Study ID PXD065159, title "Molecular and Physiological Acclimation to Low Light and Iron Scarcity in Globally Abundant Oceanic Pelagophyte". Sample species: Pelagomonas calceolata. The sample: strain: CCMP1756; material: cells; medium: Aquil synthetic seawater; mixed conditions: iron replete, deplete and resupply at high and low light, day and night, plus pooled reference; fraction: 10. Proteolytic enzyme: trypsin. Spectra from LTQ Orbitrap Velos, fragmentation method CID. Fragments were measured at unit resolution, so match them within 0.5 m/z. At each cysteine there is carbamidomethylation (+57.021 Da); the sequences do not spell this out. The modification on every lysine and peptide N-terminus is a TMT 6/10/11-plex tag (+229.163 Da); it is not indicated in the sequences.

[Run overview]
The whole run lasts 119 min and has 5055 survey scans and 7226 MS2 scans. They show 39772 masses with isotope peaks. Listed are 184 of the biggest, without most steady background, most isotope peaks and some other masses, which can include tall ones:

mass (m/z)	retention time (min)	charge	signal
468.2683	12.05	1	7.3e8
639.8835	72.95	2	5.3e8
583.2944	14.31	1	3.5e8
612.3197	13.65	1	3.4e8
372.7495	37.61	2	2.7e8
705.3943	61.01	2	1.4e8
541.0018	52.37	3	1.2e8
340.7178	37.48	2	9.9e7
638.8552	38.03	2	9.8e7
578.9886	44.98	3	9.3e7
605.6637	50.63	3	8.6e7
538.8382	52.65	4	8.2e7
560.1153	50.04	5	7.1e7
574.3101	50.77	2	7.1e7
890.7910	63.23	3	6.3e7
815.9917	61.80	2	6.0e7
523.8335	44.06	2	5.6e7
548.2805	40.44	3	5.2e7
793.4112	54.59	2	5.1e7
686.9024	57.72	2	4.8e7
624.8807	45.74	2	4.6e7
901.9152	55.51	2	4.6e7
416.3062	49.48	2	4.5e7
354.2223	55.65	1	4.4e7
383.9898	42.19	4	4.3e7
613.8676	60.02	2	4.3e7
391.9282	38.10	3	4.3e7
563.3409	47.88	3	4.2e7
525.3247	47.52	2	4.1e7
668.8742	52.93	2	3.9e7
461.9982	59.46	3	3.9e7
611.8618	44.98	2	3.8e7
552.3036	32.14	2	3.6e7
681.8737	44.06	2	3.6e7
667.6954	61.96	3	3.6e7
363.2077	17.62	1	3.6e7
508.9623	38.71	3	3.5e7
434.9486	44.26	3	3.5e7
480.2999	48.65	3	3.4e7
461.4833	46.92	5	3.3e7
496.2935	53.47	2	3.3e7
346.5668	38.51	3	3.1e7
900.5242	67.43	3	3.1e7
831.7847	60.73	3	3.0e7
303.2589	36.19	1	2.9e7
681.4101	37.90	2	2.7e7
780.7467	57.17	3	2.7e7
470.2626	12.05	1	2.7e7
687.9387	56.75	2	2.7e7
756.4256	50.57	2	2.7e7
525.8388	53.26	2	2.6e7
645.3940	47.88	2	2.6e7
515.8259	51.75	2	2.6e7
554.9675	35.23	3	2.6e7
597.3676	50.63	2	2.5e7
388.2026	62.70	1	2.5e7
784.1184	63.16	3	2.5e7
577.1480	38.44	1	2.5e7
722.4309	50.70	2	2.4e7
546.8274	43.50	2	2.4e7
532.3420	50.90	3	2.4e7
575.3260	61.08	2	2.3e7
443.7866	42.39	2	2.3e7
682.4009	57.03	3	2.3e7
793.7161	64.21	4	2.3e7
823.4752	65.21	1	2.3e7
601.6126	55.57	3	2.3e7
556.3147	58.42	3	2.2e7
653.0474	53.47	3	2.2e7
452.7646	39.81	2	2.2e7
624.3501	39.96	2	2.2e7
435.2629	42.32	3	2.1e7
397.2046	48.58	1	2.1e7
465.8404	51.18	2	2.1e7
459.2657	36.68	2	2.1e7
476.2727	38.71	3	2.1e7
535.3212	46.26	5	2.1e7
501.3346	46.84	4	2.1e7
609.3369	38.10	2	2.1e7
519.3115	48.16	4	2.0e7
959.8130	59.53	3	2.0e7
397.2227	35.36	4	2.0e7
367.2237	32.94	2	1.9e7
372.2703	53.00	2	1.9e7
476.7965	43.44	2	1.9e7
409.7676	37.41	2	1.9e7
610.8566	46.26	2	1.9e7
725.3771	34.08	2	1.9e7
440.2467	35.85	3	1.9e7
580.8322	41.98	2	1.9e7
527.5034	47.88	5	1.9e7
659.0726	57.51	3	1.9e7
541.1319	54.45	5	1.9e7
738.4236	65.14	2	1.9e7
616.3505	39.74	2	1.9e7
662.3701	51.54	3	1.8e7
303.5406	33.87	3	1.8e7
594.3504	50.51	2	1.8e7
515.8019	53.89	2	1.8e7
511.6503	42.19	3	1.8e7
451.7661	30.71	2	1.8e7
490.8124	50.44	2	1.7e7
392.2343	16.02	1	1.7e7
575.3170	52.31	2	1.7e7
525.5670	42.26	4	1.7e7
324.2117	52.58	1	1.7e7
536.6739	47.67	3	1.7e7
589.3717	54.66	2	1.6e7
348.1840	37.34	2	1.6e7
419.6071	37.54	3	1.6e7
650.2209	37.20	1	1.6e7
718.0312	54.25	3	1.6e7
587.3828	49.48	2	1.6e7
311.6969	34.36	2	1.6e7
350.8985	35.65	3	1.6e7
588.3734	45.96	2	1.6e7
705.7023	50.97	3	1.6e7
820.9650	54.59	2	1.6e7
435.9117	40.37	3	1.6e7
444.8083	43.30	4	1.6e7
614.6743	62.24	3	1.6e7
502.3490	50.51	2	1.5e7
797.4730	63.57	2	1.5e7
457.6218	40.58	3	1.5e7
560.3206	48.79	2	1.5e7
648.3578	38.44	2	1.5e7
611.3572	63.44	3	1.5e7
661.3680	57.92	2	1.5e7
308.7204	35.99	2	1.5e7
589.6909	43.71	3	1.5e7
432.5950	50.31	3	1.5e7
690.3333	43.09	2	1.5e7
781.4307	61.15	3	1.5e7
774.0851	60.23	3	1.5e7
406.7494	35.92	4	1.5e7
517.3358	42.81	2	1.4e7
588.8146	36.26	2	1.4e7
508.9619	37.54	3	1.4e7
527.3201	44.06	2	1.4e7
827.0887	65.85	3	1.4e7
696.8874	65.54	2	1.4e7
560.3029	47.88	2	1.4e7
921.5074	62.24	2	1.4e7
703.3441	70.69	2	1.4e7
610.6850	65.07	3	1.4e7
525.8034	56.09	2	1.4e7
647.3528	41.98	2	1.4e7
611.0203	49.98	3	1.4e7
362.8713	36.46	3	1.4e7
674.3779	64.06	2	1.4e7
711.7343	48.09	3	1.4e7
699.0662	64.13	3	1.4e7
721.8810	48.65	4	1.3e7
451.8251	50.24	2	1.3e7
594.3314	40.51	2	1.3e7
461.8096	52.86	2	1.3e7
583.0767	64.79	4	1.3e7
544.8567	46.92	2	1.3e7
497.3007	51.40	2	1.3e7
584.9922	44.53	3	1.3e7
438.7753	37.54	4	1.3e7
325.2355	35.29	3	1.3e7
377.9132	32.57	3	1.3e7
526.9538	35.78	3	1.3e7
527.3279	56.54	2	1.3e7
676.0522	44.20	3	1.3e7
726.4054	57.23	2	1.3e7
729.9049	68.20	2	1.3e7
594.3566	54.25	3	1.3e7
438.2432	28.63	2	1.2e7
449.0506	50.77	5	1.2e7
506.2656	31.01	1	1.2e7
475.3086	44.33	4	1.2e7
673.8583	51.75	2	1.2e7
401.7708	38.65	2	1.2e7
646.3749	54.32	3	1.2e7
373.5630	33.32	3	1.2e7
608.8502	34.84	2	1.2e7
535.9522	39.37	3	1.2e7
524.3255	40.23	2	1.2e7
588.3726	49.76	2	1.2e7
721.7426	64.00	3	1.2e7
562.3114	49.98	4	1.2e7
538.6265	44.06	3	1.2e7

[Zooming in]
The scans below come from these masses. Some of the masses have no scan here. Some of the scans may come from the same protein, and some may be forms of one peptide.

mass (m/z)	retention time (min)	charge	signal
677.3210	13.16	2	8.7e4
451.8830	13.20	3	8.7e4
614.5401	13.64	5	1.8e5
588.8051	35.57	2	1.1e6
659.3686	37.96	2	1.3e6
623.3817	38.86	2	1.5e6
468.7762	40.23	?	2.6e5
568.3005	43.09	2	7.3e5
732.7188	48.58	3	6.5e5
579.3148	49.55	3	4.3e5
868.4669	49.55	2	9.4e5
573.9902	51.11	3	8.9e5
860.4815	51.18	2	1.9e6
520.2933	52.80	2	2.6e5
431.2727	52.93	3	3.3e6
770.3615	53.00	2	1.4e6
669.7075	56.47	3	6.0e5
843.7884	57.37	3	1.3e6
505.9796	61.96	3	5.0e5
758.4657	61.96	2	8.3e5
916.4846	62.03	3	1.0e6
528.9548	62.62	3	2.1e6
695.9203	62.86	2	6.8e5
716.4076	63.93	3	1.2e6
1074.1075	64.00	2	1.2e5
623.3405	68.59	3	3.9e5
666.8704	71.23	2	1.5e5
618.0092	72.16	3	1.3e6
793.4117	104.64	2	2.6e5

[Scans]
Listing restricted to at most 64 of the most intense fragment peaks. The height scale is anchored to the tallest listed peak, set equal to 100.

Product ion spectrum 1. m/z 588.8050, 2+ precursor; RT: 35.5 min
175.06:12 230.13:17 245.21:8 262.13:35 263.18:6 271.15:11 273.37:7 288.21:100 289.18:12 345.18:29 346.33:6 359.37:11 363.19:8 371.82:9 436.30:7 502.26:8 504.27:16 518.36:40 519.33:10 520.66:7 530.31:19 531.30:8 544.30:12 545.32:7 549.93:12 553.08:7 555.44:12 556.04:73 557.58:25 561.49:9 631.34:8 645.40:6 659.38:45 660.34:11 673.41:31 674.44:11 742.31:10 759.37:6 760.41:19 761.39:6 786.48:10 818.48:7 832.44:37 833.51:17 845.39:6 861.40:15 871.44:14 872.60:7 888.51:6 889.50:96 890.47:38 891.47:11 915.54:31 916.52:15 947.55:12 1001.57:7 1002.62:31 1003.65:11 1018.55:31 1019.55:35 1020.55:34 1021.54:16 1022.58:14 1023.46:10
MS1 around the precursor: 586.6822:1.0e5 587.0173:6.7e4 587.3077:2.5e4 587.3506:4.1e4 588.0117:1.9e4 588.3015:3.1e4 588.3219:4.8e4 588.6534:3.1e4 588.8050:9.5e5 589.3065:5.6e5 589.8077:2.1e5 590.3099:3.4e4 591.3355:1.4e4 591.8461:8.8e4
Ions assigned: 175.06 -> y1 | 288.21 -> y2 | 518.36 -> y4 | 832.44 -> y7 | 345.18 -> b1 | 530.31 -> b3 | 659.38 -> b4 | 760.41 -> b5 | 889.50 -> b6 | 1002.62 -> b7 | 271.15 -> y2-NH3 | 742.31 -> b5-H2O | 871.44 -> b6-H2O | 502.26 -> a3 | 631.34 -> a4 | 519.33 -> y4 isotope | 531.30 -> b3 isotope | 660.34 -> b4 isotope | 761.39 -> b5 isotope | 833.51 -> y7 isotope | 872.60 -> b6-H2O isotope | 890.47 -> b6 isotope | 1003.65 -> b7 isotope
Matches:
#1 DGQETELR (90%)

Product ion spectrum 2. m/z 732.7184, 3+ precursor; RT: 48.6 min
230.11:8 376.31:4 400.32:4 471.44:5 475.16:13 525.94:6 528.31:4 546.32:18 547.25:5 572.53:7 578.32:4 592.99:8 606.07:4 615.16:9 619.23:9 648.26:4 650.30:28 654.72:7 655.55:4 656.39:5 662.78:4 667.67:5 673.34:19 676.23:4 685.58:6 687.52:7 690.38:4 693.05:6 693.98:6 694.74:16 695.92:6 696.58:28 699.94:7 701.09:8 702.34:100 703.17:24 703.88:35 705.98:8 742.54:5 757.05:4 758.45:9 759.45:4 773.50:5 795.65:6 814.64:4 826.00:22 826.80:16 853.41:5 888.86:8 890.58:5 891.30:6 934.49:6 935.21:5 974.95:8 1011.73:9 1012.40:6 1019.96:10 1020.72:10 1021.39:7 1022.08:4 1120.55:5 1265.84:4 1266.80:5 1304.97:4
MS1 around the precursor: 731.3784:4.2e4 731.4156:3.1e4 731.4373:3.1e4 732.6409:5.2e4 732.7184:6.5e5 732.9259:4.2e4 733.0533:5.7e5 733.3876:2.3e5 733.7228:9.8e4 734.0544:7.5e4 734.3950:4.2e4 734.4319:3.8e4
Ions assigned: nothing assigned
Matches: no peptide assigned

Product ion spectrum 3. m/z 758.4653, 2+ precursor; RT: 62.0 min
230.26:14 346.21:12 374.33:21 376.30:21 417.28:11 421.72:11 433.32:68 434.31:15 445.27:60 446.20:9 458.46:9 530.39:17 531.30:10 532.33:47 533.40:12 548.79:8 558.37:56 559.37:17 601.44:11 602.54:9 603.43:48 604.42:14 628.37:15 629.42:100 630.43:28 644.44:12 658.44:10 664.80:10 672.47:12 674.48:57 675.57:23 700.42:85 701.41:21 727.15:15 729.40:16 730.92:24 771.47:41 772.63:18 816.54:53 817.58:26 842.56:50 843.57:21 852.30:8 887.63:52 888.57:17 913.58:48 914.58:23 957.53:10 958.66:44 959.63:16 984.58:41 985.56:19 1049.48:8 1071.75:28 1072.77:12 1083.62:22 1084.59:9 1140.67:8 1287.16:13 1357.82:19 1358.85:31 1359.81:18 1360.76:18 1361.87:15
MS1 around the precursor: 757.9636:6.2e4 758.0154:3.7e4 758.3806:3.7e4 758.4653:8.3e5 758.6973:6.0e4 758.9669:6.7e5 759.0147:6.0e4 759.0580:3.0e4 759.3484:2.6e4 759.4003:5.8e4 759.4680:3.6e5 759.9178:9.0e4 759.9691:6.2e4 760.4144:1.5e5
Ions assigned: 376.30 -> y1 | 433.32 -> y2 | 532.33 -> y3 | 603.43 -> y4 | 674.48 -> y5 | 816.54 -> y7 | 887.63 -> y8 | 958.66 -> y9 | 1071.75 -> y10 | 374.33 -> b2 | 445.27 -> b3 | 558.37 -> b4 | 629.42 -> b5 | 700.42 -> b6 | 771.47 -> b7 | 842.56 -> b8 | 913.58 -> b9 | 984.58 -> b10 | 1083.62 -> b11 | 1140.67 -> b12 | 346.21 -> a2 | 417.28 -> a3 | 530.39 -> a4 | 601.44 -> a5 | 672.47 -> a6 | 434.31 -> y2 isotope | 446.20 -> b3 isotope | 533.40 -> y3 isotope | 559.37 -> b4 isotope | 604.42 -> y4 isotope | 630.43 -> b5 isotope | 675.57 -> y5 isotope | 701.41 -> b6 isotope | 772.63 -> b7 isotope | 817.58 -> y7 isotope | 843.57 -> b8 isotope | 888.57 -> y8 isotope | 914.58 -> b9 isotope | 959.63 -> y9 isotope | 985.56 -> b10 isotope | 1072.77 -> y10 isotope | 1084.59 -> b11 isotope
Matches:
#1 GSALAAAAAAVGK (99%)

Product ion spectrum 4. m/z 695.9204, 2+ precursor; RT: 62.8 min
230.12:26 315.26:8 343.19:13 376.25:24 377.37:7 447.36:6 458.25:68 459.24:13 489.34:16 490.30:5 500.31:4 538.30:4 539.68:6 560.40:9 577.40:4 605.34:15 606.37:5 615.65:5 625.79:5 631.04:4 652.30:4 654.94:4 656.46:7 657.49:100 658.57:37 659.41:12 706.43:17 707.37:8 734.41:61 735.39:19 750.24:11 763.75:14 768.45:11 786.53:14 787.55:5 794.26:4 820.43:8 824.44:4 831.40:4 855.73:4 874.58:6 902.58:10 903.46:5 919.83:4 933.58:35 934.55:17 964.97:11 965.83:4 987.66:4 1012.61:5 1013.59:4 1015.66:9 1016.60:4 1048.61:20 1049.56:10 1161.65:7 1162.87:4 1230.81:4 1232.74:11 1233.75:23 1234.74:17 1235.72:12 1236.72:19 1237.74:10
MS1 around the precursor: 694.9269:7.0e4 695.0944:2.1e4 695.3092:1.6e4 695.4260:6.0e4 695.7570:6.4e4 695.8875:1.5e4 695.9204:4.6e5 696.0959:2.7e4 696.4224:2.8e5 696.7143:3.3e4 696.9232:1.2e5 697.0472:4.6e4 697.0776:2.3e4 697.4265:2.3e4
Ions assigned: 376.25 -> y1 | 489.34 -> y2 | 560.40 -> y3 | 657.49 -> y4 | 786.53 -> y5 | 933.58 -> y6 | 1048.61 -> y7 | 343.19 -> b1 | 458.25 -> b2 | 605.34 -> b3 | 734.41 -> b4 | 831.40 -> b5 | 902.58 -> b6 | 1015.66 -> b7 | 768.45 -> y5-H2O | 315.26 -> a1 | 577.40 -> a3 | 706.43 -> a4 | 874.58 -> a6 | 987.66 -> a7 | 377.37 -> y1 isotope | 459.24 -> b2 isotope | 490.30 -> y2 isotope | 606.37 -> b3 isotope | 658.57 -> y4 isotope | 735.39 -> b4 isotope | 787.55 -> y5 isotope | 903.46 -> b6 isotope | 934.55 -> y6 isotope | 1016.60 -> b7 isotope | 1049.56 -> y7 isotope
Matches:
#1 IDFEPALK (99%)

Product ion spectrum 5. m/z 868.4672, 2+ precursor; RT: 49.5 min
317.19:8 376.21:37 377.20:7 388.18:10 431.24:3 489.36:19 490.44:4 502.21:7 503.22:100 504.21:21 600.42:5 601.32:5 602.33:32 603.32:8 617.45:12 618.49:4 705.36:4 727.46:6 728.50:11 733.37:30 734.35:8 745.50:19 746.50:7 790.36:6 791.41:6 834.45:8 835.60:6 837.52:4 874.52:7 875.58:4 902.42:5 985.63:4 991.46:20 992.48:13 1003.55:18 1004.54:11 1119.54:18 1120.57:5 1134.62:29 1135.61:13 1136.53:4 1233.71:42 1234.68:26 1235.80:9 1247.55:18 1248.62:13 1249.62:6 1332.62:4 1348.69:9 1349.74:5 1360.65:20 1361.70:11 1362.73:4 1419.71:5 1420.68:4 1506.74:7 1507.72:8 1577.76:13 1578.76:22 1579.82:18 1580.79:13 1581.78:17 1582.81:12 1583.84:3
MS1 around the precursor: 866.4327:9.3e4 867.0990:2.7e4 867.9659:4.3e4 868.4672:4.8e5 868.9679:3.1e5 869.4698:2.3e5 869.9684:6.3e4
Ions assigned: 376.21 -> y1 | 489.36 -> y2 | 617.45 -> y3 | 745.50 -> y4 | 874.52 -> y5 | 1003.55 -> y6 | 502.21 -> y6++ | 1134.62 -> y7 | 1233.71 -> y8 | 1348.69 -> y9 | 1419.71 -> y10 | 317.19 -> b1 | 388.18 -> b2 | 503.22 -> b3 | 602.33 -> b4 | 733.37 -> b5 | 991.46 -> b7 | 1119.54 -> b8 | 1247.55 -> b9 | 1360.65 -> b10 | 600.42 -> y3-NH3 | 727.46 -> y4-H2O | 728.50 -> y4-NH3 | 985.63 -> y6-H2O | 705.36 -> a5 | 834.45 -> a6 | 1332.62 -> a10 | 377.20 -> y1 isotope | 490.44 -> y2 isotope | 504.21 -> b3 isotope | 603.32 -> b4 isotope | 618.49 -> y3 isotope | 734.35 -> b5 isotope | 746.50 -> y4 isotope | 875.58 -> y5 isotope | 992.48 -> b7 isotope | 1004.54 -> y6 isotope | 1120.57 -> b8 isotope | 1135.61 -> y7 isotope | 1234.68 -> y8 isotope | 1248.62 -> b9 isotope | 1349.74 -> y9 isotope | 1361.70 -> b10 isotope | 1420.68 -> y10 isotope
Matches:
#1 SADVMEEQQIK (99%)

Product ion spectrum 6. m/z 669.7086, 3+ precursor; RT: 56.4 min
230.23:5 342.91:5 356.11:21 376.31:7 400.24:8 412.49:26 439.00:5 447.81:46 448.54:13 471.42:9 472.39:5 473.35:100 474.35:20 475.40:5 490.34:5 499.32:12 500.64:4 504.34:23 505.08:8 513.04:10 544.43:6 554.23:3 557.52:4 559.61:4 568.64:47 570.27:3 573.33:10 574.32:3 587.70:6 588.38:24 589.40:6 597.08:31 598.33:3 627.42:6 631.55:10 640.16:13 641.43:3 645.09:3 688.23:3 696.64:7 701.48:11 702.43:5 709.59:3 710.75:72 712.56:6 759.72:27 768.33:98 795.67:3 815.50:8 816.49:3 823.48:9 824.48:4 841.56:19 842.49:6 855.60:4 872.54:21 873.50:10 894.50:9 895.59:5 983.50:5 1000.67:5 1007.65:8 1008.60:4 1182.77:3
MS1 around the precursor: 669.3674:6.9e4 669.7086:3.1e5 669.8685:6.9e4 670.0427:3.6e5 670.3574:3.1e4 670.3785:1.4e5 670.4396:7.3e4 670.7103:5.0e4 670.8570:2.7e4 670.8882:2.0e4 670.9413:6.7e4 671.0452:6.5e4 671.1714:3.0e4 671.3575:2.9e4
Ions assigned: 376.31 -> y1 | 473.35 -> y2 | 588.38 -> y3 | 701.48 -> y4 | 815.50 -> y5 | 872.54 -> y6 | 1000.67 -> y7 | 557.52 -> y8++ | 573.33 -> b3 | 356.11 -> b4++ | 823.48 -> b5 | 412.49 -> b5++ | 894.50 -> b6 | 447.81 -> b6++ | 1007.65 -> b7 | 504.34 -> b7++ | 568.64 -> b8++ | 597.08 -> b9++ | 710.75 -> b11++ | 768.33 -> b12++ | 855.60 -> y6-NH3 | 474.35 -> y2 isotope | 574.32 -> b3 isotope | 589.40 -> y3 isotope | 702.43 -> y4 isotope | 824.48 -> b5 isotope | 873.50 -> y6 isotope | 895.59 -> b6 isotope | 1008.60 -> b7 isotope
Matches:
#1 MPDHLALQGNLDPK (99%)

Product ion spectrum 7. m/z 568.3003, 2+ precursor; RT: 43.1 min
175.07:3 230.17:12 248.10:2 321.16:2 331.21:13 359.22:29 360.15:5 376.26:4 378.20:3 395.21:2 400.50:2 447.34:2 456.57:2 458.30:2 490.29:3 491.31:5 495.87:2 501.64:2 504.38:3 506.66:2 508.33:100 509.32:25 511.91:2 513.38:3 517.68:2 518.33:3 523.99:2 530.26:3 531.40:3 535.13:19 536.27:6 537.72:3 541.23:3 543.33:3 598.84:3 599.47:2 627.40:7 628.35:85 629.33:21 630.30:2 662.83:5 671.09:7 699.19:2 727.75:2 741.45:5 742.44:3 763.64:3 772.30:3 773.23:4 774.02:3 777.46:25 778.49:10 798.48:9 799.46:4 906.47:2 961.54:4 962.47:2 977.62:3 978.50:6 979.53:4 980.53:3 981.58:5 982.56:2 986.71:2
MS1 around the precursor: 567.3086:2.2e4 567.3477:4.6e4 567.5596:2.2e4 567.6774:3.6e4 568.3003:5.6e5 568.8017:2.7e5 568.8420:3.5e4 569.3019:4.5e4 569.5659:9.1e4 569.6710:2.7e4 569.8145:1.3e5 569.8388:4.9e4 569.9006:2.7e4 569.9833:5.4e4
Ions assigned: 175.07 -> y1 | 395.21 -> y3 | 508.33 -> y4 | 777.46 -> y7 | 359.22 -> b1 | 513.38 -> b3 | 628.35 -> b4 | 741.45 -> b5 | 798.48 -> b6 | 961.54 -> b7 | 378.20 -> y3-NH3 | 490.29 -> y4-H2O | 491.31 -> y4-NH3 | 331.21 -> a1 | 360.15 -> b1 isotope | 509.32 -> y4 isotope | 629.33 -> b4 isotope | 742.44 -> b5 isotope | 778.49 -> y7 isotope | 799.46 -> b6 isotope | 962.47 -> b7 isotope
Matches:
#1 EPGDLGYR (95%)

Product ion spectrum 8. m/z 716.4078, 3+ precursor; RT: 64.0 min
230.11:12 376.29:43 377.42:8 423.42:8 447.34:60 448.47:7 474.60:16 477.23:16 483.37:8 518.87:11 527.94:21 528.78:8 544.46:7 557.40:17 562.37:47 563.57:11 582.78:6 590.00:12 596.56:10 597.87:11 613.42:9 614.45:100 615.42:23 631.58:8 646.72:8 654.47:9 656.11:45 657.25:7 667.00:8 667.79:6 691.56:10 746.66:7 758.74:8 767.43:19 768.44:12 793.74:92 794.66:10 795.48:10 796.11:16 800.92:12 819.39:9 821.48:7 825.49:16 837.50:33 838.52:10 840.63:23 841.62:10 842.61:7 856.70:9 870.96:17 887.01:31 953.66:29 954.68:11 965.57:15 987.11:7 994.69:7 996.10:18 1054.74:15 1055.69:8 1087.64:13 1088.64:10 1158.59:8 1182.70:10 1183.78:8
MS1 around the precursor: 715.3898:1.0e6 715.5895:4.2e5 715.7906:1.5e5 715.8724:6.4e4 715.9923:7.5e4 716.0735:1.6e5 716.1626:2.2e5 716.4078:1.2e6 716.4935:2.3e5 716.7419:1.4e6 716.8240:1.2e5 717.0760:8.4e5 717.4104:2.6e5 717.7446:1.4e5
Ions assigned: 376.29 -> y1 | 447.34 -> y2 | 562.37 -> y3 | 837.50 -> y5 | 965.57 -> y6 | 483.37 -> y6++ | 597.87 -> y8++ | 654.47 -> y9++ | 767.43 -> y11++ | 614.45 -> b4 | 840.63 -> b6 | 953.66 -> b7 | 477.23 -> b7++ | 1054.74 -> b8 | 527.94 -> b8++ | 1182.70 -> b9 | 656.11 -> b10++ | 793.74 -> b12++ | 544.46 -> y3-H2O | 518.87 -> b8-H2O++ | 377.42 -> y1 isotope | 448.47 -> y2 isotope | 615.42 -> b4 isotope | 838.52 -> y5 isotope | 841.62 -> b6 isotope | 954.68 -> b7 isotope | 1055.69 -> b8 isotope | 1183.78 -> b9 isotope
Matches:
#1 ALTVPELTQQQFDAK (99%)

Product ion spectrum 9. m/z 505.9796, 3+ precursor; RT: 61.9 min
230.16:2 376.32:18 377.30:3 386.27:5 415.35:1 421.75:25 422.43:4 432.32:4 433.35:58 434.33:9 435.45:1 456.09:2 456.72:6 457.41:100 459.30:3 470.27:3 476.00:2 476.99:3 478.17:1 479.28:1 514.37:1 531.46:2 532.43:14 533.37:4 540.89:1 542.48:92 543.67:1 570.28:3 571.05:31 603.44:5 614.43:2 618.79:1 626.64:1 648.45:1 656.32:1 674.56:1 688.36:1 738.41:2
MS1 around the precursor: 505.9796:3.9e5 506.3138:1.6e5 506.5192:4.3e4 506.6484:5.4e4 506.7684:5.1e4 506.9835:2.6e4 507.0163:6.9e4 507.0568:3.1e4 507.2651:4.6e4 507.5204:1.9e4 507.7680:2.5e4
The same neutral mass as scan 3, in a different charge state and at about the same time. The peaks in common include scan 3's y1, y2, y3 and y4.
Ions assigned: 376.32 -> y1 | 433.35 -> y2 | 532.43 -> y3 | 603.44 -> y4 | 386.27 -> b7++ | 421.75 -> b8++ | 457.41 -> b9++ | 542.48 -> b11++ | 571.05 -> b12++ | 434.33 -> y2 isotope
Matches:
#1 GSALAAAAAAVGK (90%)

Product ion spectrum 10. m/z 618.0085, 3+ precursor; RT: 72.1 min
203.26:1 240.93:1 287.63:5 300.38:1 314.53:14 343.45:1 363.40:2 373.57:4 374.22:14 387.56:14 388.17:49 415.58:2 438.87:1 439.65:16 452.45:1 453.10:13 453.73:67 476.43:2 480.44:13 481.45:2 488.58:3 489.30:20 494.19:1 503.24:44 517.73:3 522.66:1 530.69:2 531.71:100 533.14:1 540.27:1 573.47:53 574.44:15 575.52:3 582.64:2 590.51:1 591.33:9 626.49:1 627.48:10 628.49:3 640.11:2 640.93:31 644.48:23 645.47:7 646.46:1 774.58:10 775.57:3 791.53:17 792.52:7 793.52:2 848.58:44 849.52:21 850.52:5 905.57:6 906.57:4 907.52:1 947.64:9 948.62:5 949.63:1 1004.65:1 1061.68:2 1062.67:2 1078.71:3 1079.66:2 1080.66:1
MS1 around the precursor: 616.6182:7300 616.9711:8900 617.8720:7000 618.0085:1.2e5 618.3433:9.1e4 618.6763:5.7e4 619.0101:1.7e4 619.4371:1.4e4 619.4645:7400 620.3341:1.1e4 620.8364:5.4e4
Ions assigned: 573.47 -> y5 | 644.48 -> y6 | 791.53 -> y7 | 848.58 -> y8 | 947.64 -> y9 | 1078.71 -> y10 | 480.44 -> b2 | 627.48 -> b3 | 314.53 -> b3++ | 774.58 -> b4 | 388.17 -> b4++ | 905.57 -> b5 | 453.73 -> b5++ | 503.24 -> b6++ | 1061.68 -> b7 | 531.71 -> b7++ | 481.45 -> b2 isotope | 574.44 -> y5 isotope | 628.49 -> b3 isotope | 645.47 -> y6 isotope | 775.57 -> b4 isotope | 792.52 -> y7 isotope | 849.52 -> y8 isotope | 906.57 -> b5 isotope | 948.62 -> y9 isotope | 1062.67 -> b7 isotope | 1079.66 -> y10 isotope
Matches:
#1 LHFFMVGFAPLTSR (99%)

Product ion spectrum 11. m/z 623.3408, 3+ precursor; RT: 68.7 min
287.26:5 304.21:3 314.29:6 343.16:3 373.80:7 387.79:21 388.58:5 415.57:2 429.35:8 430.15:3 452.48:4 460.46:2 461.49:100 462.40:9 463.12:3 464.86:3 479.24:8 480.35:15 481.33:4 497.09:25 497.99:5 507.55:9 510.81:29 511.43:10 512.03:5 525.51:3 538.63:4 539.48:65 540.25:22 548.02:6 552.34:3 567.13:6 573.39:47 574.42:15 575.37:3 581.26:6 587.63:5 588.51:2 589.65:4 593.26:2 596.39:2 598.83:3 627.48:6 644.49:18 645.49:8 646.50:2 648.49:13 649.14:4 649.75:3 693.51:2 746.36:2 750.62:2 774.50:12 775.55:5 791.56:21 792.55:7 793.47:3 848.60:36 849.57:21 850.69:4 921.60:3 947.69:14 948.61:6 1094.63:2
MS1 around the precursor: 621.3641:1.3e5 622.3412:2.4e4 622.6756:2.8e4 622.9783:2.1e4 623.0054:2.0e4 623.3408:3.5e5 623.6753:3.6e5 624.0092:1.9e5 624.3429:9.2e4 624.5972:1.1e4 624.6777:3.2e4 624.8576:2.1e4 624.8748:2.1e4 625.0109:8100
Compared with scan 10, the neutral mass is about 16.00 Da heavier. Shared peaks include that scan's b2, y5, y6, y7, y8 and y9. Shifted by that mass, divided by the ion's charge: scan 10's b5 to 921.60, b5++ to 461.49, b6++ to 510.81, b7++ to 539.48, y10 to 1094.63.
Ions assigned: 573.39 -> y5 | 287.26 -> y5++ | 644.49 -> y6 | 791.56 -> y7 | 848.60 -> y8 | 947.69 -> y9 | 1094.63 -> y10 | 548.02 -> y10++ | 480.35 -> b2 | 921.60 -> b5 | 461.49 -> b5++ | 510.81 -> b6++ | 539.48 -> b7++ | 648.49 -> b9++ | 774.50 -> b4 or y7-NH3 | 481.33 -> b2 isotope | 574.42 -> y5 isotope | 645.49 -> y6 isotope | 792.55 -> y7 isotope | 849.57 -> y8 isotope | 948.61 -> y9 isotope
Matches:
#1 LHFFM(+15.99)VGFAPLTSR (99%)

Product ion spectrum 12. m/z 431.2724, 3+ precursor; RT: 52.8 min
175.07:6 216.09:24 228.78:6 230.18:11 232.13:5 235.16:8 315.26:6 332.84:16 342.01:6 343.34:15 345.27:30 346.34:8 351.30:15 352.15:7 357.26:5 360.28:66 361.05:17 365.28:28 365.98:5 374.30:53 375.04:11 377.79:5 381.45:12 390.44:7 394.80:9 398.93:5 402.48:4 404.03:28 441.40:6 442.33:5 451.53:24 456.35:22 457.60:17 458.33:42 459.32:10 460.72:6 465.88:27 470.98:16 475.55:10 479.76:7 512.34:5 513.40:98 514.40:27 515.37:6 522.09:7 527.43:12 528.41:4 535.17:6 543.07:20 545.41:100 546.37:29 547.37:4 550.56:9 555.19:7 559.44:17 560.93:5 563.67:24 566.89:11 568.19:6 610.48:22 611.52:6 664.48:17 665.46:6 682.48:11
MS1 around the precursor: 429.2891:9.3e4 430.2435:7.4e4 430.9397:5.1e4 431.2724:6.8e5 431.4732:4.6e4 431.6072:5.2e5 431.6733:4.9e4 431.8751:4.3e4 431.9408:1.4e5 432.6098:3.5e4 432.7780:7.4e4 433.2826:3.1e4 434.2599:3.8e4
Ions assigned: 175.07 -> y1 | 232.13 -> y2 | 345.27 -> y3 | 458.33 -> y4 | 545.41 -> y5 | 682.48 -> y6 | 390.44 -> y7++ | 475.55 -> y9++ | 343.34 -> b1 | 456.35 -> b2 | 513.40 -> b3 | 610.48 -> b4 | 374.30 -> b5++ | 559.44 -> b9++ | 365.28 -> b5-H2O++ | 550.56 -> b9-H2O++ | 315.26 -> a1 | 459.32 -> y4 isotope | 514.40 -> b3 isotope | 546.37 -> y5 isotope | 611.52 -> b4 isotope
Matches:
#1 LIGPHSIIGR (99%)

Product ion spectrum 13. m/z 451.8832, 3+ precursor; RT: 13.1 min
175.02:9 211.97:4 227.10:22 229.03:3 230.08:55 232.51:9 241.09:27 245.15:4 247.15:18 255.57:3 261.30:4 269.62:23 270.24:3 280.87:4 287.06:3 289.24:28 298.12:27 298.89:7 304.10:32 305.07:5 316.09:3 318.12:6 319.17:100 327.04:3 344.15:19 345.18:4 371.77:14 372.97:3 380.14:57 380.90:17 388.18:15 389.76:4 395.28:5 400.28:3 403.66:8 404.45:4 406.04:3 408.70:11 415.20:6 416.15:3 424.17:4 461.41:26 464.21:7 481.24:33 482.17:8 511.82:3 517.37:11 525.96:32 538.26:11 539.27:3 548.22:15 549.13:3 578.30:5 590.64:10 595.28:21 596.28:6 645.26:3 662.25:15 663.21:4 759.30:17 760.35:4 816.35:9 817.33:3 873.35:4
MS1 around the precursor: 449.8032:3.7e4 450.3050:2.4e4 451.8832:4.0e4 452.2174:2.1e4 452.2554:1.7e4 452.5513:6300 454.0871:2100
Ions assigned: 175.02 -> y1 | 304.10 -> y2 | 548.22 -> y4 | 662.25 -> y5 | 759.30 -> y6 | 380.14 -> y6++ | 816.35 -> y7 | 408.70 -> y7++ | 873.35 -> y8 | 344.15 -> b1 | 481.24 -> b2 | 241.09 -> b2++ | 538.26 -> b3 | 269.62 -> b3++ | 595.28 -> b4 | 298.12 -> b4++ | 403.66 -> b6++ | 461.41 -> b7++ | 525.96 -> b8++ | 590.64 -> b9++ | 287.06 -> y2-NH3 | 415.20 -> y3-H2O | 645.26 -> y5-NH3 | 464.21 -> b2-NH3 | 578.30 -> b4-NH3 | 316.09 -> a1 | 482.17 -> b2 isotope | 539.27 -> b3 isotope | 549.13 -> y4 isotope | 596.28 -> b4 isotope | 663.21 -> y5 isotope | 760.35 -> y6 isotope | 817.33 -> y7 isotope
Matches:
#1 NHGGPNDEER (99%)

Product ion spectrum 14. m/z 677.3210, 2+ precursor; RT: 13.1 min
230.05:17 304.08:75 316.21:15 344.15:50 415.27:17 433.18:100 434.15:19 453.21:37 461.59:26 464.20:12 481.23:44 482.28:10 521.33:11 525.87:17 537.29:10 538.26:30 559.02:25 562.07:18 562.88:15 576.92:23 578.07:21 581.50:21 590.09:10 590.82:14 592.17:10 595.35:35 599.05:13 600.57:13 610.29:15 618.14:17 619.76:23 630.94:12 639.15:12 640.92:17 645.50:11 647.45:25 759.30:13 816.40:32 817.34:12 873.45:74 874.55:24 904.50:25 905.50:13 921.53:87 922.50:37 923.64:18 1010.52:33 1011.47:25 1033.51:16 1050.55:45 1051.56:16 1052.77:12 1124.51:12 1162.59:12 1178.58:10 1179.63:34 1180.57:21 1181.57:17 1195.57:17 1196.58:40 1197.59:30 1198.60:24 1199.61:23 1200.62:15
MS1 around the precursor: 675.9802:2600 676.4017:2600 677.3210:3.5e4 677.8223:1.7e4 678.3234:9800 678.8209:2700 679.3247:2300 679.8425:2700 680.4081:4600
The same neutral mass as scan 13, at another charge and at about the same time. The peaks in common include scan 13's b1, b2, b3, b4, y2, y6, y7 and y8.
Ions assigned: 304.08 -> y2 | 433.18 -> y3 | 759.30 -> y6 | 816.40 -> y7 | 873.45 -> y8 | 1010.52 -> y9 | 344.15 -> b1 | 481.23 -> b2 | 538.26 -> b3 | 595.35 -> b4 | 921.53 -> b7 | 1050.55 -> b8 | 1179.63 -> b9 | 415.27 -> y3-H2O | 464.20 -> b2-NH3 | 521.33 -> b3-NH3 | 904.50 -> b7-NH3 | 1033.51 -> b8-NH3 | 1162.59 -> b9-NH3 | 316.21 -> a1 | 453.21 -> a2 | 434.15 -> y3 isotope | 482.28 -> b2 isotope | 817.34 -> y7 isotope | 874.55 -> y8 isotope | 905.50 -> b7-NH3 isotope | 922.50 -> b7 isotope | 1011.47 -> y9 isotope | 1051.56 -> b8 isotope | 1180.57 -> b9 isotope
Matches:
#1 NHGGPNDEER (99%)

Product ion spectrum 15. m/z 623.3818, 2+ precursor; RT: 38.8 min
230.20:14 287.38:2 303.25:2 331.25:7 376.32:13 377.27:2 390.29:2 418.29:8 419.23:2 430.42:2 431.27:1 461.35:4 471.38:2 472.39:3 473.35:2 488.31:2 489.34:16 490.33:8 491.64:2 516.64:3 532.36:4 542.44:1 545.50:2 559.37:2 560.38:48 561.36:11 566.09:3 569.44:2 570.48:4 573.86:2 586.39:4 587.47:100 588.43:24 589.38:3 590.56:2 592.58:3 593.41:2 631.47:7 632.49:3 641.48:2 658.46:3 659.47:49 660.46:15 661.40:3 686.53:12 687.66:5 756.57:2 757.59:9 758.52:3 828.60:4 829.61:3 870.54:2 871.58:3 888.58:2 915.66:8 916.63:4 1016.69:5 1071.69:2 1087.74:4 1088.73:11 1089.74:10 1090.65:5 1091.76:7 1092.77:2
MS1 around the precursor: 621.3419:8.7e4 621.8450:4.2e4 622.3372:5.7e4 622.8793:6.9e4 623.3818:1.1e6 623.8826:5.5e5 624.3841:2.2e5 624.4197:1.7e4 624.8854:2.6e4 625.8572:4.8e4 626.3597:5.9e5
Ions assigned: 376.32 -> y1 | 490.33 -> y2 | 587.47 -> y3 | 686.53 -> y4 | 757.59 -> y5 | 828.60 -> y6 | 915.66 -> y7 | 331.25 -> b1 | 418.29 -> b2 | 489.34 -> b3 | 560.38 -> b4 | 659.47 -> b5 | 870.54 -> b7 | 472.39 -> y2-H2O | 569.44 -> y3-H2O | 570.48 -> y3-NH3 | 471.38 -> b3-H2O | 641.48 -> b5-H2O | 461.35 -> a3 | 532.36 -> a4 | 631.47 -> a5 | 377.27 -> y1 isotope | 419.23 -> b2 isotope | 561.36 -> b4 isotope | 588.43 -> y3 isotope | 660.46 -> b5 isotope | 687.66 -> y4 isotope | 758.52 -> y5 isotope | 829.61 -> y6 isotope | 916.63 -> y7 isotope
Matches:
#1 TSAAVPNK (99%)

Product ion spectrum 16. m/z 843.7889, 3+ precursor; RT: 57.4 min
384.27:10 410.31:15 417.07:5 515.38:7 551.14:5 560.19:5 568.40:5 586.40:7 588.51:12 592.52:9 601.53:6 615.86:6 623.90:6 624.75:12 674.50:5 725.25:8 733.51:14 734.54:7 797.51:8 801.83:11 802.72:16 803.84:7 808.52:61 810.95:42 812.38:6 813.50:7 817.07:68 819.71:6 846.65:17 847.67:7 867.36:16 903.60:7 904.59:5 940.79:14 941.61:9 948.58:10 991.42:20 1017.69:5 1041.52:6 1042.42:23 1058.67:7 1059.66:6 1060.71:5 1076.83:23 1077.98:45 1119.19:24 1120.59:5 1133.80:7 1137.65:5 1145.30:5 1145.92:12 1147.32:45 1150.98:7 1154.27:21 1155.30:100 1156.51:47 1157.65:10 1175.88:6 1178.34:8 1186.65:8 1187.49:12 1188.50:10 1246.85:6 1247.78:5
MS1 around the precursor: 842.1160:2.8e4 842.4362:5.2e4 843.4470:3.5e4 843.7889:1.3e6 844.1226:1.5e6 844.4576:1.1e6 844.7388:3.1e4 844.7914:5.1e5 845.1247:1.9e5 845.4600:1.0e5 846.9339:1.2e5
Ions assigned: 410.31 -> y4++ | 948.58 -> y5 | 588.51 -> y7++ | 1246.85 -> y8 | 623.90 -> y8++ | 674.50 -> y9++ | 725.25 -> y10++ | 867.36 -> y13++ | 940.79 -> y14++ | 991.42 -> y15++ | 1041.52 -> y16++ | 797.51 -> b5 | 1178.34 -> b17++ | 515.38 -> y2-NH3 | 1058.67 -> y6-H2O | 1076.83 -> y6 or y17++ | 1247.78 -> y8 isotope
Matches:
#1 M(+15.99)ATTFIGNTTAVQETWKR (99%)

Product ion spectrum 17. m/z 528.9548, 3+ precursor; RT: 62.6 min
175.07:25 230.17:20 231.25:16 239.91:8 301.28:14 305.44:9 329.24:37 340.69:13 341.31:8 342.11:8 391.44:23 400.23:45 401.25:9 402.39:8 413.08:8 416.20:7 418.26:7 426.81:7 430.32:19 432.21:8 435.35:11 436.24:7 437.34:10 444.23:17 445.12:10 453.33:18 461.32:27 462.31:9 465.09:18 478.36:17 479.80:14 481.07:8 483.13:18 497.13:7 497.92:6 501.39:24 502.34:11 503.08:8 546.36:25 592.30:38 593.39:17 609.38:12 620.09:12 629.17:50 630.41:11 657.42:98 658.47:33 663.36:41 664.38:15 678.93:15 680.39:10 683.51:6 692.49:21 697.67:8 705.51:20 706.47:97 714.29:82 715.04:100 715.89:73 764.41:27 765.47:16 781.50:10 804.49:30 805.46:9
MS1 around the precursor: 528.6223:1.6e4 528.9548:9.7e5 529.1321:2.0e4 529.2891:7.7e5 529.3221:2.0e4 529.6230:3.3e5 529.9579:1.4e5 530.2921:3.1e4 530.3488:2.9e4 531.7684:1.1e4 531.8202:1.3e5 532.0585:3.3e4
Ions assigned: 175.07 -> y1 | 478.36 -> y3 | 609.38 -> y4 | 680.39 -> y5 | 340.69 -> y5++ | 781.50 -> y6 | 391.44 -> y6++ | 465.09 -> y7++ | 629.17 -> y10++ | 329.24 -> b1 | 400.23 -> b2 | 657.42 -> b4 | 804.49 -> b5 | 453.33 -> b6++ | 592.30 -> y4-NH3 | 764.41 -> y6-NH3 | 479.80 -> b7-H2O++ | 301.28 -> a1 | 501.39 -> a3 | 401.25 -> b2 isotope | 658.47 -> b4 isotope | 765.47 -> y6-NH3 isotope | 805.46 -> b5 isotope
Matches:
#1 VAEQFTAMFRR (99%)

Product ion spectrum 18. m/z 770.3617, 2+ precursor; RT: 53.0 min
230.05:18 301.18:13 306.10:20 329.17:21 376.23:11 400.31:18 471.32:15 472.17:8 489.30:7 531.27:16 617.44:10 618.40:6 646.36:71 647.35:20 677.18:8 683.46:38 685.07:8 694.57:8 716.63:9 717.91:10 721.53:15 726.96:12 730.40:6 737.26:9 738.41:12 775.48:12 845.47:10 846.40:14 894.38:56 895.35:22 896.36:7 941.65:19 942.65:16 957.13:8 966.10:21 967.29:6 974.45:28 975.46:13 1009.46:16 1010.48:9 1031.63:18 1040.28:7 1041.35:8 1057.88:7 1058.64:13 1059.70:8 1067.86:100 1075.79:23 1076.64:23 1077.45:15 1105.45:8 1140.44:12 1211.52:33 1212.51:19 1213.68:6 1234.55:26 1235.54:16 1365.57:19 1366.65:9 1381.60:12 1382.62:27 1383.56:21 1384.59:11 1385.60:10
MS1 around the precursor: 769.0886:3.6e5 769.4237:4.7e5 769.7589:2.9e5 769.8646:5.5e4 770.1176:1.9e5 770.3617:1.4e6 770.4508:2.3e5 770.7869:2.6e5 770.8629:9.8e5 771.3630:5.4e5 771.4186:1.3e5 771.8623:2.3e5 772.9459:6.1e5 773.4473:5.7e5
Ions assigned: 306.10 -> y2 | 894.38 -> y7 | 1009.46 -> y8 | 1140.44 -> y9 | 1211.52 -> y10 | 329.17 -> b1 | 400.31 -> b2 | 531.27 -> b3 | 646.36 -> b4 | 775.48 -> b5 | 846.40 -> b6 | 974.45 -> b7 | 1105.45 -> b8 | 1234.55 -> b9 | 1365.57 -> b10 | 677.18 -> y5-NH3 | 301.18 -> a1 | 647.35 -> b4 isotope | 895.35 -> y7 isotope | 975.46 -> b7 isotope | 1010.48 -> y8 isotope | 1212.51 -> y10 isotope | 1235.54 -> b9 isotope | 1366.65 -> b10 isotope
Matches:
#1 VAMDEAQMEMR (99%)

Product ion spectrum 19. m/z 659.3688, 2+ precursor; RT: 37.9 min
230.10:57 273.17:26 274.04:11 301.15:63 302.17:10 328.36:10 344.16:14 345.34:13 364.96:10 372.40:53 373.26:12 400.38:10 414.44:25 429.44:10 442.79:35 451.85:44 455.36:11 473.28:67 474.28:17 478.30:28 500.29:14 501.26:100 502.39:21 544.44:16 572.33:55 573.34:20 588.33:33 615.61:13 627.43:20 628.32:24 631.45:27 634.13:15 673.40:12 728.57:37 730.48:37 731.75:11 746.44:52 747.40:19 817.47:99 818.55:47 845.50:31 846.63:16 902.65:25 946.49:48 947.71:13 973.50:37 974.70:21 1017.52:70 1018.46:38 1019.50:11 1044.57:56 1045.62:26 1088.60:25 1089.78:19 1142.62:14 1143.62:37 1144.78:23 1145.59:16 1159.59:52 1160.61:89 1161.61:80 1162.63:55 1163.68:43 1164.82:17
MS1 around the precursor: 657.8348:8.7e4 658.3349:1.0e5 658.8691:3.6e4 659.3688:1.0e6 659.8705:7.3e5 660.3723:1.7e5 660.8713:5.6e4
Ions assigned: 572.33 -> y6 | 673.40 -> y7 | 730.48 -> y8 | 817.47 -> y9 | 946.49 -> y10 | 1017.52 -> y11 | 301.15 -> b1 | 501.26 -> b3 | 588.33 -> b4 | 746.44 -> b6 | 845.50 -> b7 | 973.50 -> b9 | 1044.57 -> b10 | 1143.62 -> b11 | 455.36 -> y5-H2O | 273.17 -> a1 | 344.16 -> a2 | 473.28 -> y5 or a3 | 502.39 -> b3 isotope | 573.34 -> y6 isotope | 747.40 -> b6 isotope | 818.55 -> y9 isotope | 846.63 -> b7 isotope | 974.70 -> b9 isotope | 1018.46 -> y11 isotope | 1045.62 -> b10 isotope | 1144.78 -> b11 isotope
Matches:
#1 AAESGTVGAAVR (99%)

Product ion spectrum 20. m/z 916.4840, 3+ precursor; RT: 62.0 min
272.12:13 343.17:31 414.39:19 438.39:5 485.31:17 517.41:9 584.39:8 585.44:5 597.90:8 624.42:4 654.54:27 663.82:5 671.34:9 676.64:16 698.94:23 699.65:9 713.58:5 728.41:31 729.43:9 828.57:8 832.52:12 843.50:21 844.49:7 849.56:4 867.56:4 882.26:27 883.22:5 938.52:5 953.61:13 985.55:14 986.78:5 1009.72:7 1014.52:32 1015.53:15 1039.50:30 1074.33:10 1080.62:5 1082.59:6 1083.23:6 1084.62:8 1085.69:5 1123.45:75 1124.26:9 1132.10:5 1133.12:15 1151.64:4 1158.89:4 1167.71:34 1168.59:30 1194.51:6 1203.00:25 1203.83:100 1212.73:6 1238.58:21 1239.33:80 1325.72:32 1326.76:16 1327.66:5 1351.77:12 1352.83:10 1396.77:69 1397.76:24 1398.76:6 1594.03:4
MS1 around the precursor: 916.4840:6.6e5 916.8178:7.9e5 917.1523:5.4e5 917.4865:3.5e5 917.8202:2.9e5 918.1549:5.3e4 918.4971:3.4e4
Ions assigned: 272.12 -> y2 | 343.17 -> y3 | 414.39 -> y4 | 485.31 -> y5 | 584.39 -> y6 | 671.34 -> y7 | 728.41 -> y8 | 843.50 -> y9 | 985.55 -> y11 | 1084.62 -> y12 | 1351.77 -> y15 | 676.64 -> y15++ | 867.56 -> y19++ | 517.41 -> b3 | 713.58 -> b5 | 828.57 -> b6 | 1014.52 -> b8 | 1212.73 -> b10 | 1325.72 -> b11 | 1396.77 -> b12 | 698.94 -> b12++ | 832.52 -> b15++ | 882.26 -> b16++ | 1039.50 -> b20++ | 1082.59 -> b21++ | 1132.10 -> b22++ | 1167.71 -> b23++ | 1203.00 -> b24++ | 1238.58 -> b25++ | 1123.45 -> b22-H2O++ | 729.43 -> y8 isotope | 844.49 -> y9 isotope | 1015.53 -> b8 isotope | 1085.69 -> y12 isotope | 1326.76 -> b11 isotope | 1352.83 -> y15 isotope | 1397.76 -> b12 isotope
Matches:
#1 ATDPVDADPTLAPVAVAADGSVAAAPR (99%)

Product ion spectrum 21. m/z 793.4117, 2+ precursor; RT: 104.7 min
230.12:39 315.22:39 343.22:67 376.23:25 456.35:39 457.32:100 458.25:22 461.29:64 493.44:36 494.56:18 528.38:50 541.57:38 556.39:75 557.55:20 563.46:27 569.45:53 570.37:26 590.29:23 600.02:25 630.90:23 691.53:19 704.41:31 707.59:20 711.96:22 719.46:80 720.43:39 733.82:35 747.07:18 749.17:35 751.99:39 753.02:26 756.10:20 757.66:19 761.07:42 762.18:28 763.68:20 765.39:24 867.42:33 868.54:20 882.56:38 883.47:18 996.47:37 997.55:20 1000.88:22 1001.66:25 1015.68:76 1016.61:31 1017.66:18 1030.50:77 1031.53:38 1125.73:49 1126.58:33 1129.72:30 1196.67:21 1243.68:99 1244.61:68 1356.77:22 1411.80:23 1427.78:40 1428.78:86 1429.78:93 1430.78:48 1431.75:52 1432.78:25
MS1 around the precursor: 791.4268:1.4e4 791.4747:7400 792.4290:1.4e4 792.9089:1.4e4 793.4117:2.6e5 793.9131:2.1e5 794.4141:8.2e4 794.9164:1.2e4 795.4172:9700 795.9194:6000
Ions assigned: 461.29 -> y5 | 590.29 -> y6 | 704.41 -> y7 | 867.42 -> y8 | 1030.50 -> y9 | 1129.72 -> y10 | 1243.68 -> y11 | 343.22 -> b1 | 457.32 -> b2 | 556.39 -> b3 | 719.46 -> b4 | 882.56 -> b5 | 996.47 -> b6 | 1125.73 -> b7 | 1196.67 -> b8 | 1411.80 -> b11 | 315.22 -> a1 | 528.38 -> a3 | 691.53 -> a4 | 458.25 -> b2 isotope | 557.55 -> b3 isotope | 720.43 -> b4 isotope | 868.54 -> y8 isotope | 883.47 -> b5 isotope | 997.55 -> b6 isotope | 1031.53 -> y9 isotope | 1126.58 -> b7 isotope | 1244.61 -> y11 isotope
Matches:
#1 INVYYNEATGGR (99%)

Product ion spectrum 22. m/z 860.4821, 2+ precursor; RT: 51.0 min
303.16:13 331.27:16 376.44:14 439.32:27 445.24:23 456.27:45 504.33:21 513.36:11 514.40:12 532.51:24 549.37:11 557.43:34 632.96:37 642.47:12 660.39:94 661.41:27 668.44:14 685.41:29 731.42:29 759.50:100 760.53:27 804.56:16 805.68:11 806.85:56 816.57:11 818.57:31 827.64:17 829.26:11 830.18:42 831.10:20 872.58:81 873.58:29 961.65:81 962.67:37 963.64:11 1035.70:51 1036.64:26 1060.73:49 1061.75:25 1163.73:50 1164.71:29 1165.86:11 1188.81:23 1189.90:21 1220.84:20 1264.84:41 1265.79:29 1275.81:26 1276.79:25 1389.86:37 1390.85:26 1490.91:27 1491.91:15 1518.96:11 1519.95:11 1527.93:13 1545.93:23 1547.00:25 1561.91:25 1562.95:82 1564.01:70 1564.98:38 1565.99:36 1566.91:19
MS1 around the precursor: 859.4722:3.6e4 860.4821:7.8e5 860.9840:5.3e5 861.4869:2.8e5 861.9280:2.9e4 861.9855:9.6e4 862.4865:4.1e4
Ions assigned: 456.27 -> y4 | 557.43 -> y5 | 685.41 -> y6 | 961.65 -> y8 | 1060.73 -> y9 | 1188.81 -> y10 | 1275.81 -> y11 | 1389.86 -> y12 | 331.27 -> b1 | 445.24 -> b2 | 532.51 -> b3 | 660.39 -> b4 | 759.50 -> b5 | 872.58 -> b6 | 1035.70 -> b7 | 1163.73 -> b8 | 1264.84 -> b9 | 1545.93 -> b12 | 439.32 -> y4-NH3 | 668.44 -> y6-NH3 | 514.40 -> b3-H2O | 642.47 -> b4-H2O | 1527.93 -> b12-H2O | 504.33 -> a3 | 731.42 -> a5 | 661.41 -> b4 isotope | 760.53 -> b5 isotope | 873.58 -> b6 isotope | 962.67 -> y8 isotope | 1036.64 -> b7 isotope | 1061.75 -> y9 isotope | 1164.71 -> b8 isotope | 1189.90 -> y10 isotope | 1265.79 -> b9 isotope | 1276.79 -> y11 isotope | 1390.85 -> y12 isotope | 1547.00 -> b12 isotope
Matches:
#1 TNSQVLYQTPAIR (99%)

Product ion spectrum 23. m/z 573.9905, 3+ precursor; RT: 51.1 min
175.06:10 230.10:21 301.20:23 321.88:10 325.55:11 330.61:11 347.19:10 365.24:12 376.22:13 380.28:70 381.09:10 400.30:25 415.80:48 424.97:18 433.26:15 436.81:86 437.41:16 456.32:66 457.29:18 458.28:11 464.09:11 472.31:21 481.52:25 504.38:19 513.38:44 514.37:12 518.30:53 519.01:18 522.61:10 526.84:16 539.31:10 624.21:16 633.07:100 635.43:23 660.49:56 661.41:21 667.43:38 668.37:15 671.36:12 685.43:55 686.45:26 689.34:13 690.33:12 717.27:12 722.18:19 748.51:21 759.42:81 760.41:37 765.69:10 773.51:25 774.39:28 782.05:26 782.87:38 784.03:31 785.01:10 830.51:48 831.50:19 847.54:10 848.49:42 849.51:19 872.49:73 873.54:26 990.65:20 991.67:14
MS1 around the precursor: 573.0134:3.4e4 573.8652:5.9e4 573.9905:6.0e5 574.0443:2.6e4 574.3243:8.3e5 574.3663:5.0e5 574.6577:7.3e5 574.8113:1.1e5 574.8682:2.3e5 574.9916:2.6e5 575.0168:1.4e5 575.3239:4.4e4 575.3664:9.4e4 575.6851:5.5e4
Same neutral mass as scan 22, at another charge and at about the same time. The peaks in common include that scan's b4, b5, b6, y4 and y6.
Ions assigned: 175.06 -> y1 | 456.32 -> y4 | 685.43 -> y6 | 848.49 -> y7 | 424.97 -> y7++ | 481.52 -> y8++ | 660.49 -> b4 | 759.42 -> b5 | 872.49 -> b6 | 436.81 -> b6++ | 518.30 -> b7++ | 633.07 -> b9++ | 773.51 -> b12++ | 539.31 -> y5-H2O | 504.38 -> a3 | 457.29 -> y4 isotope | 661.41 -> b4 isotope | 686.45 -> y6 isotope | 760.41 -> b5 isotope | 849.51 -> y7 isotope | 873.54 -> b6 isotope
Matches:
#1 TNSQVLYQTPAIR (99%)

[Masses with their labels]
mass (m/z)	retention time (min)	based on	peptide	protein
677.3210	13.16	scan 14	NHGGPNDEER	Superoxide dismutase copper/zinc binding domain-containing protein (A0A8J2SRW2)
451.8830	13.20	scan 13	NHGGPNDEER	Superoxide dismutase copper/zinc binding domain-containing protein (A0A8J2SRW2)
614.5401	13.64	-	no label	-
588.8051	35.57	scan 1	DGQETELR	Chorismate synthase (A0A8J2SL65)
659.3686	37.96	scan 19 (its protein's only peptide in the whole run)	AAESGTVGAAVR	Bromo domain-containing protein (A0A8J2SJV5) (rests on one peptide)
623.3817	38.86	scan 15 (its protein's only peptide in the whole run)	TSAAVPNK	AMP-dependent synthetase/ligase domain-containing protein (A0A8J2SBP7) (rests on one peptide)
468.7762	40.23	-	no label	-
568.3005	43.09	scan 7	EPGDLGYR	Plastid light harvesting protein (A0A8J2WLZ0)
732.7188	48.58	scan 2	no label	-
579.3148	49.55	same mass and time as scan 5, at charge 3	SADVMEEQQIK	Plastid light harvesting protein (A0A8J2WLZ0)
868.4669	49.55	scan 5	SADVMEEQQIK	Plastid light harvesting protein (A0A8J2WLZ0)
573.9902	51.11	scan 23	TNSQVLYQTPAIR	Uncharacterized protein (A0A8J2SCX6)
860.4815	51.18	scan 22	TNSQVLYQTPAIR	Uncharacterized protein (A0A8J2SCX6)
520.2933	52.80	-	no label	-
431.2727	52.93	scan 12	LIGPHSIIGR	Superoxide dismutase copper/zinc binding domain-containing protein (A0A8J2SRW2)
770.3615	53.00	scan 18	VAMDEAQMEMR	Uncharacterized protein (A0A8J2SVE7)
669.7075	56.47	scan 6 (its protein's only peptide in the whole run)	MPDHLALQGNLDPK	Uroporphyrinogen decarboxylase (A0A7S4E3W5) (rests on one peptide)
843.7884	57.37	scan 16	M(+15.99)ATTFIGNTTAVQETWKR	Tubulin beta chain (A0A6S8X193)
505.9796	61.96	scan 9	GSALAAAAAAVGK	Uncharacterized protein (A0A8J2SVE7)
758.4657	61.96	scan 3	GSALAAAAAAVGK	Uncharacterized protein (A0A8J2SVE7)
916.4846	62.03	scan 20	ATDPVDADPTLAPVAVAADGSVAAAPR	Uncharacterized protein (A0A8J2SVE7)
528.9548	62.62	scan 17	VAEQFTAMFRR	Tubulin beta chain (A0A6S8X193)
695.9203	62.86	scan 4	IDFEPALK	Uncharacterized protein (A0A8J2SCX6)
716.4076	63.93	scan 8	ALTVPELTQQQFDAK	Tubulin beta chain (A0A6S8X193)
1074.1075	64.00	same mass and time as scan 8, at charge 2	ALTVPELTQQQFDAK	Tubulin beta chain (A0A6S8X193)
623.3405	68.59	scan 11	LHFFM(+15.99)VGFAPLTSR	Tubulin beta chain (A0A6S8X193)
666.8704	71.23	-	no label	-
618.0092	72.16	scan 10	LHFFMVGFAPLTSR	Tubulin beta chain (A0A6S8X193)
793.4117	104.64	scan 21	INVYYNEATGGR	Tubulin beta chain (A0A6S8X193)

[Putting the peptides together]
- Scans 3, 9, 18 and 20: 3 peptides of Uncharacterized protein (PECAL_4P18720, A0A8J2SVE7). These scans cover residues 106-116, 149-175 and 189-201 of its 321 residues.
- Scans 4, 22 and 23: 2 peptides of Uncharacterized protein (PECAL_1P27560, A0A8J2SCX6). These scans cover residues 396-403 and 474-486 of its 908 residues.
- Scans 5 and 7: 2 peptides of Plastid light harvesting protein (PECAL_4P03000, A0A8J2WLZ0). These scans cover residues 189-196 and 200-210 of its 241 residues.
- Scans 8, 10, 11, 16, 17 and 21: 5 peptides of Tubulin beta chain (PCAL00307_LOCUS15968, A0A6S8X193). These scans cover residues 47-58, 263-276, 283-297 and 363-391 of its 446 residues.
- Scans 12, 13 and 14: 2 peptides of Superoxide dismutase copper/zinc binding domain-containing protein (PECAL_4P02380, A0A8J2SRW2). These scans cover residues 69-78 and 105-114 of its 153 residues.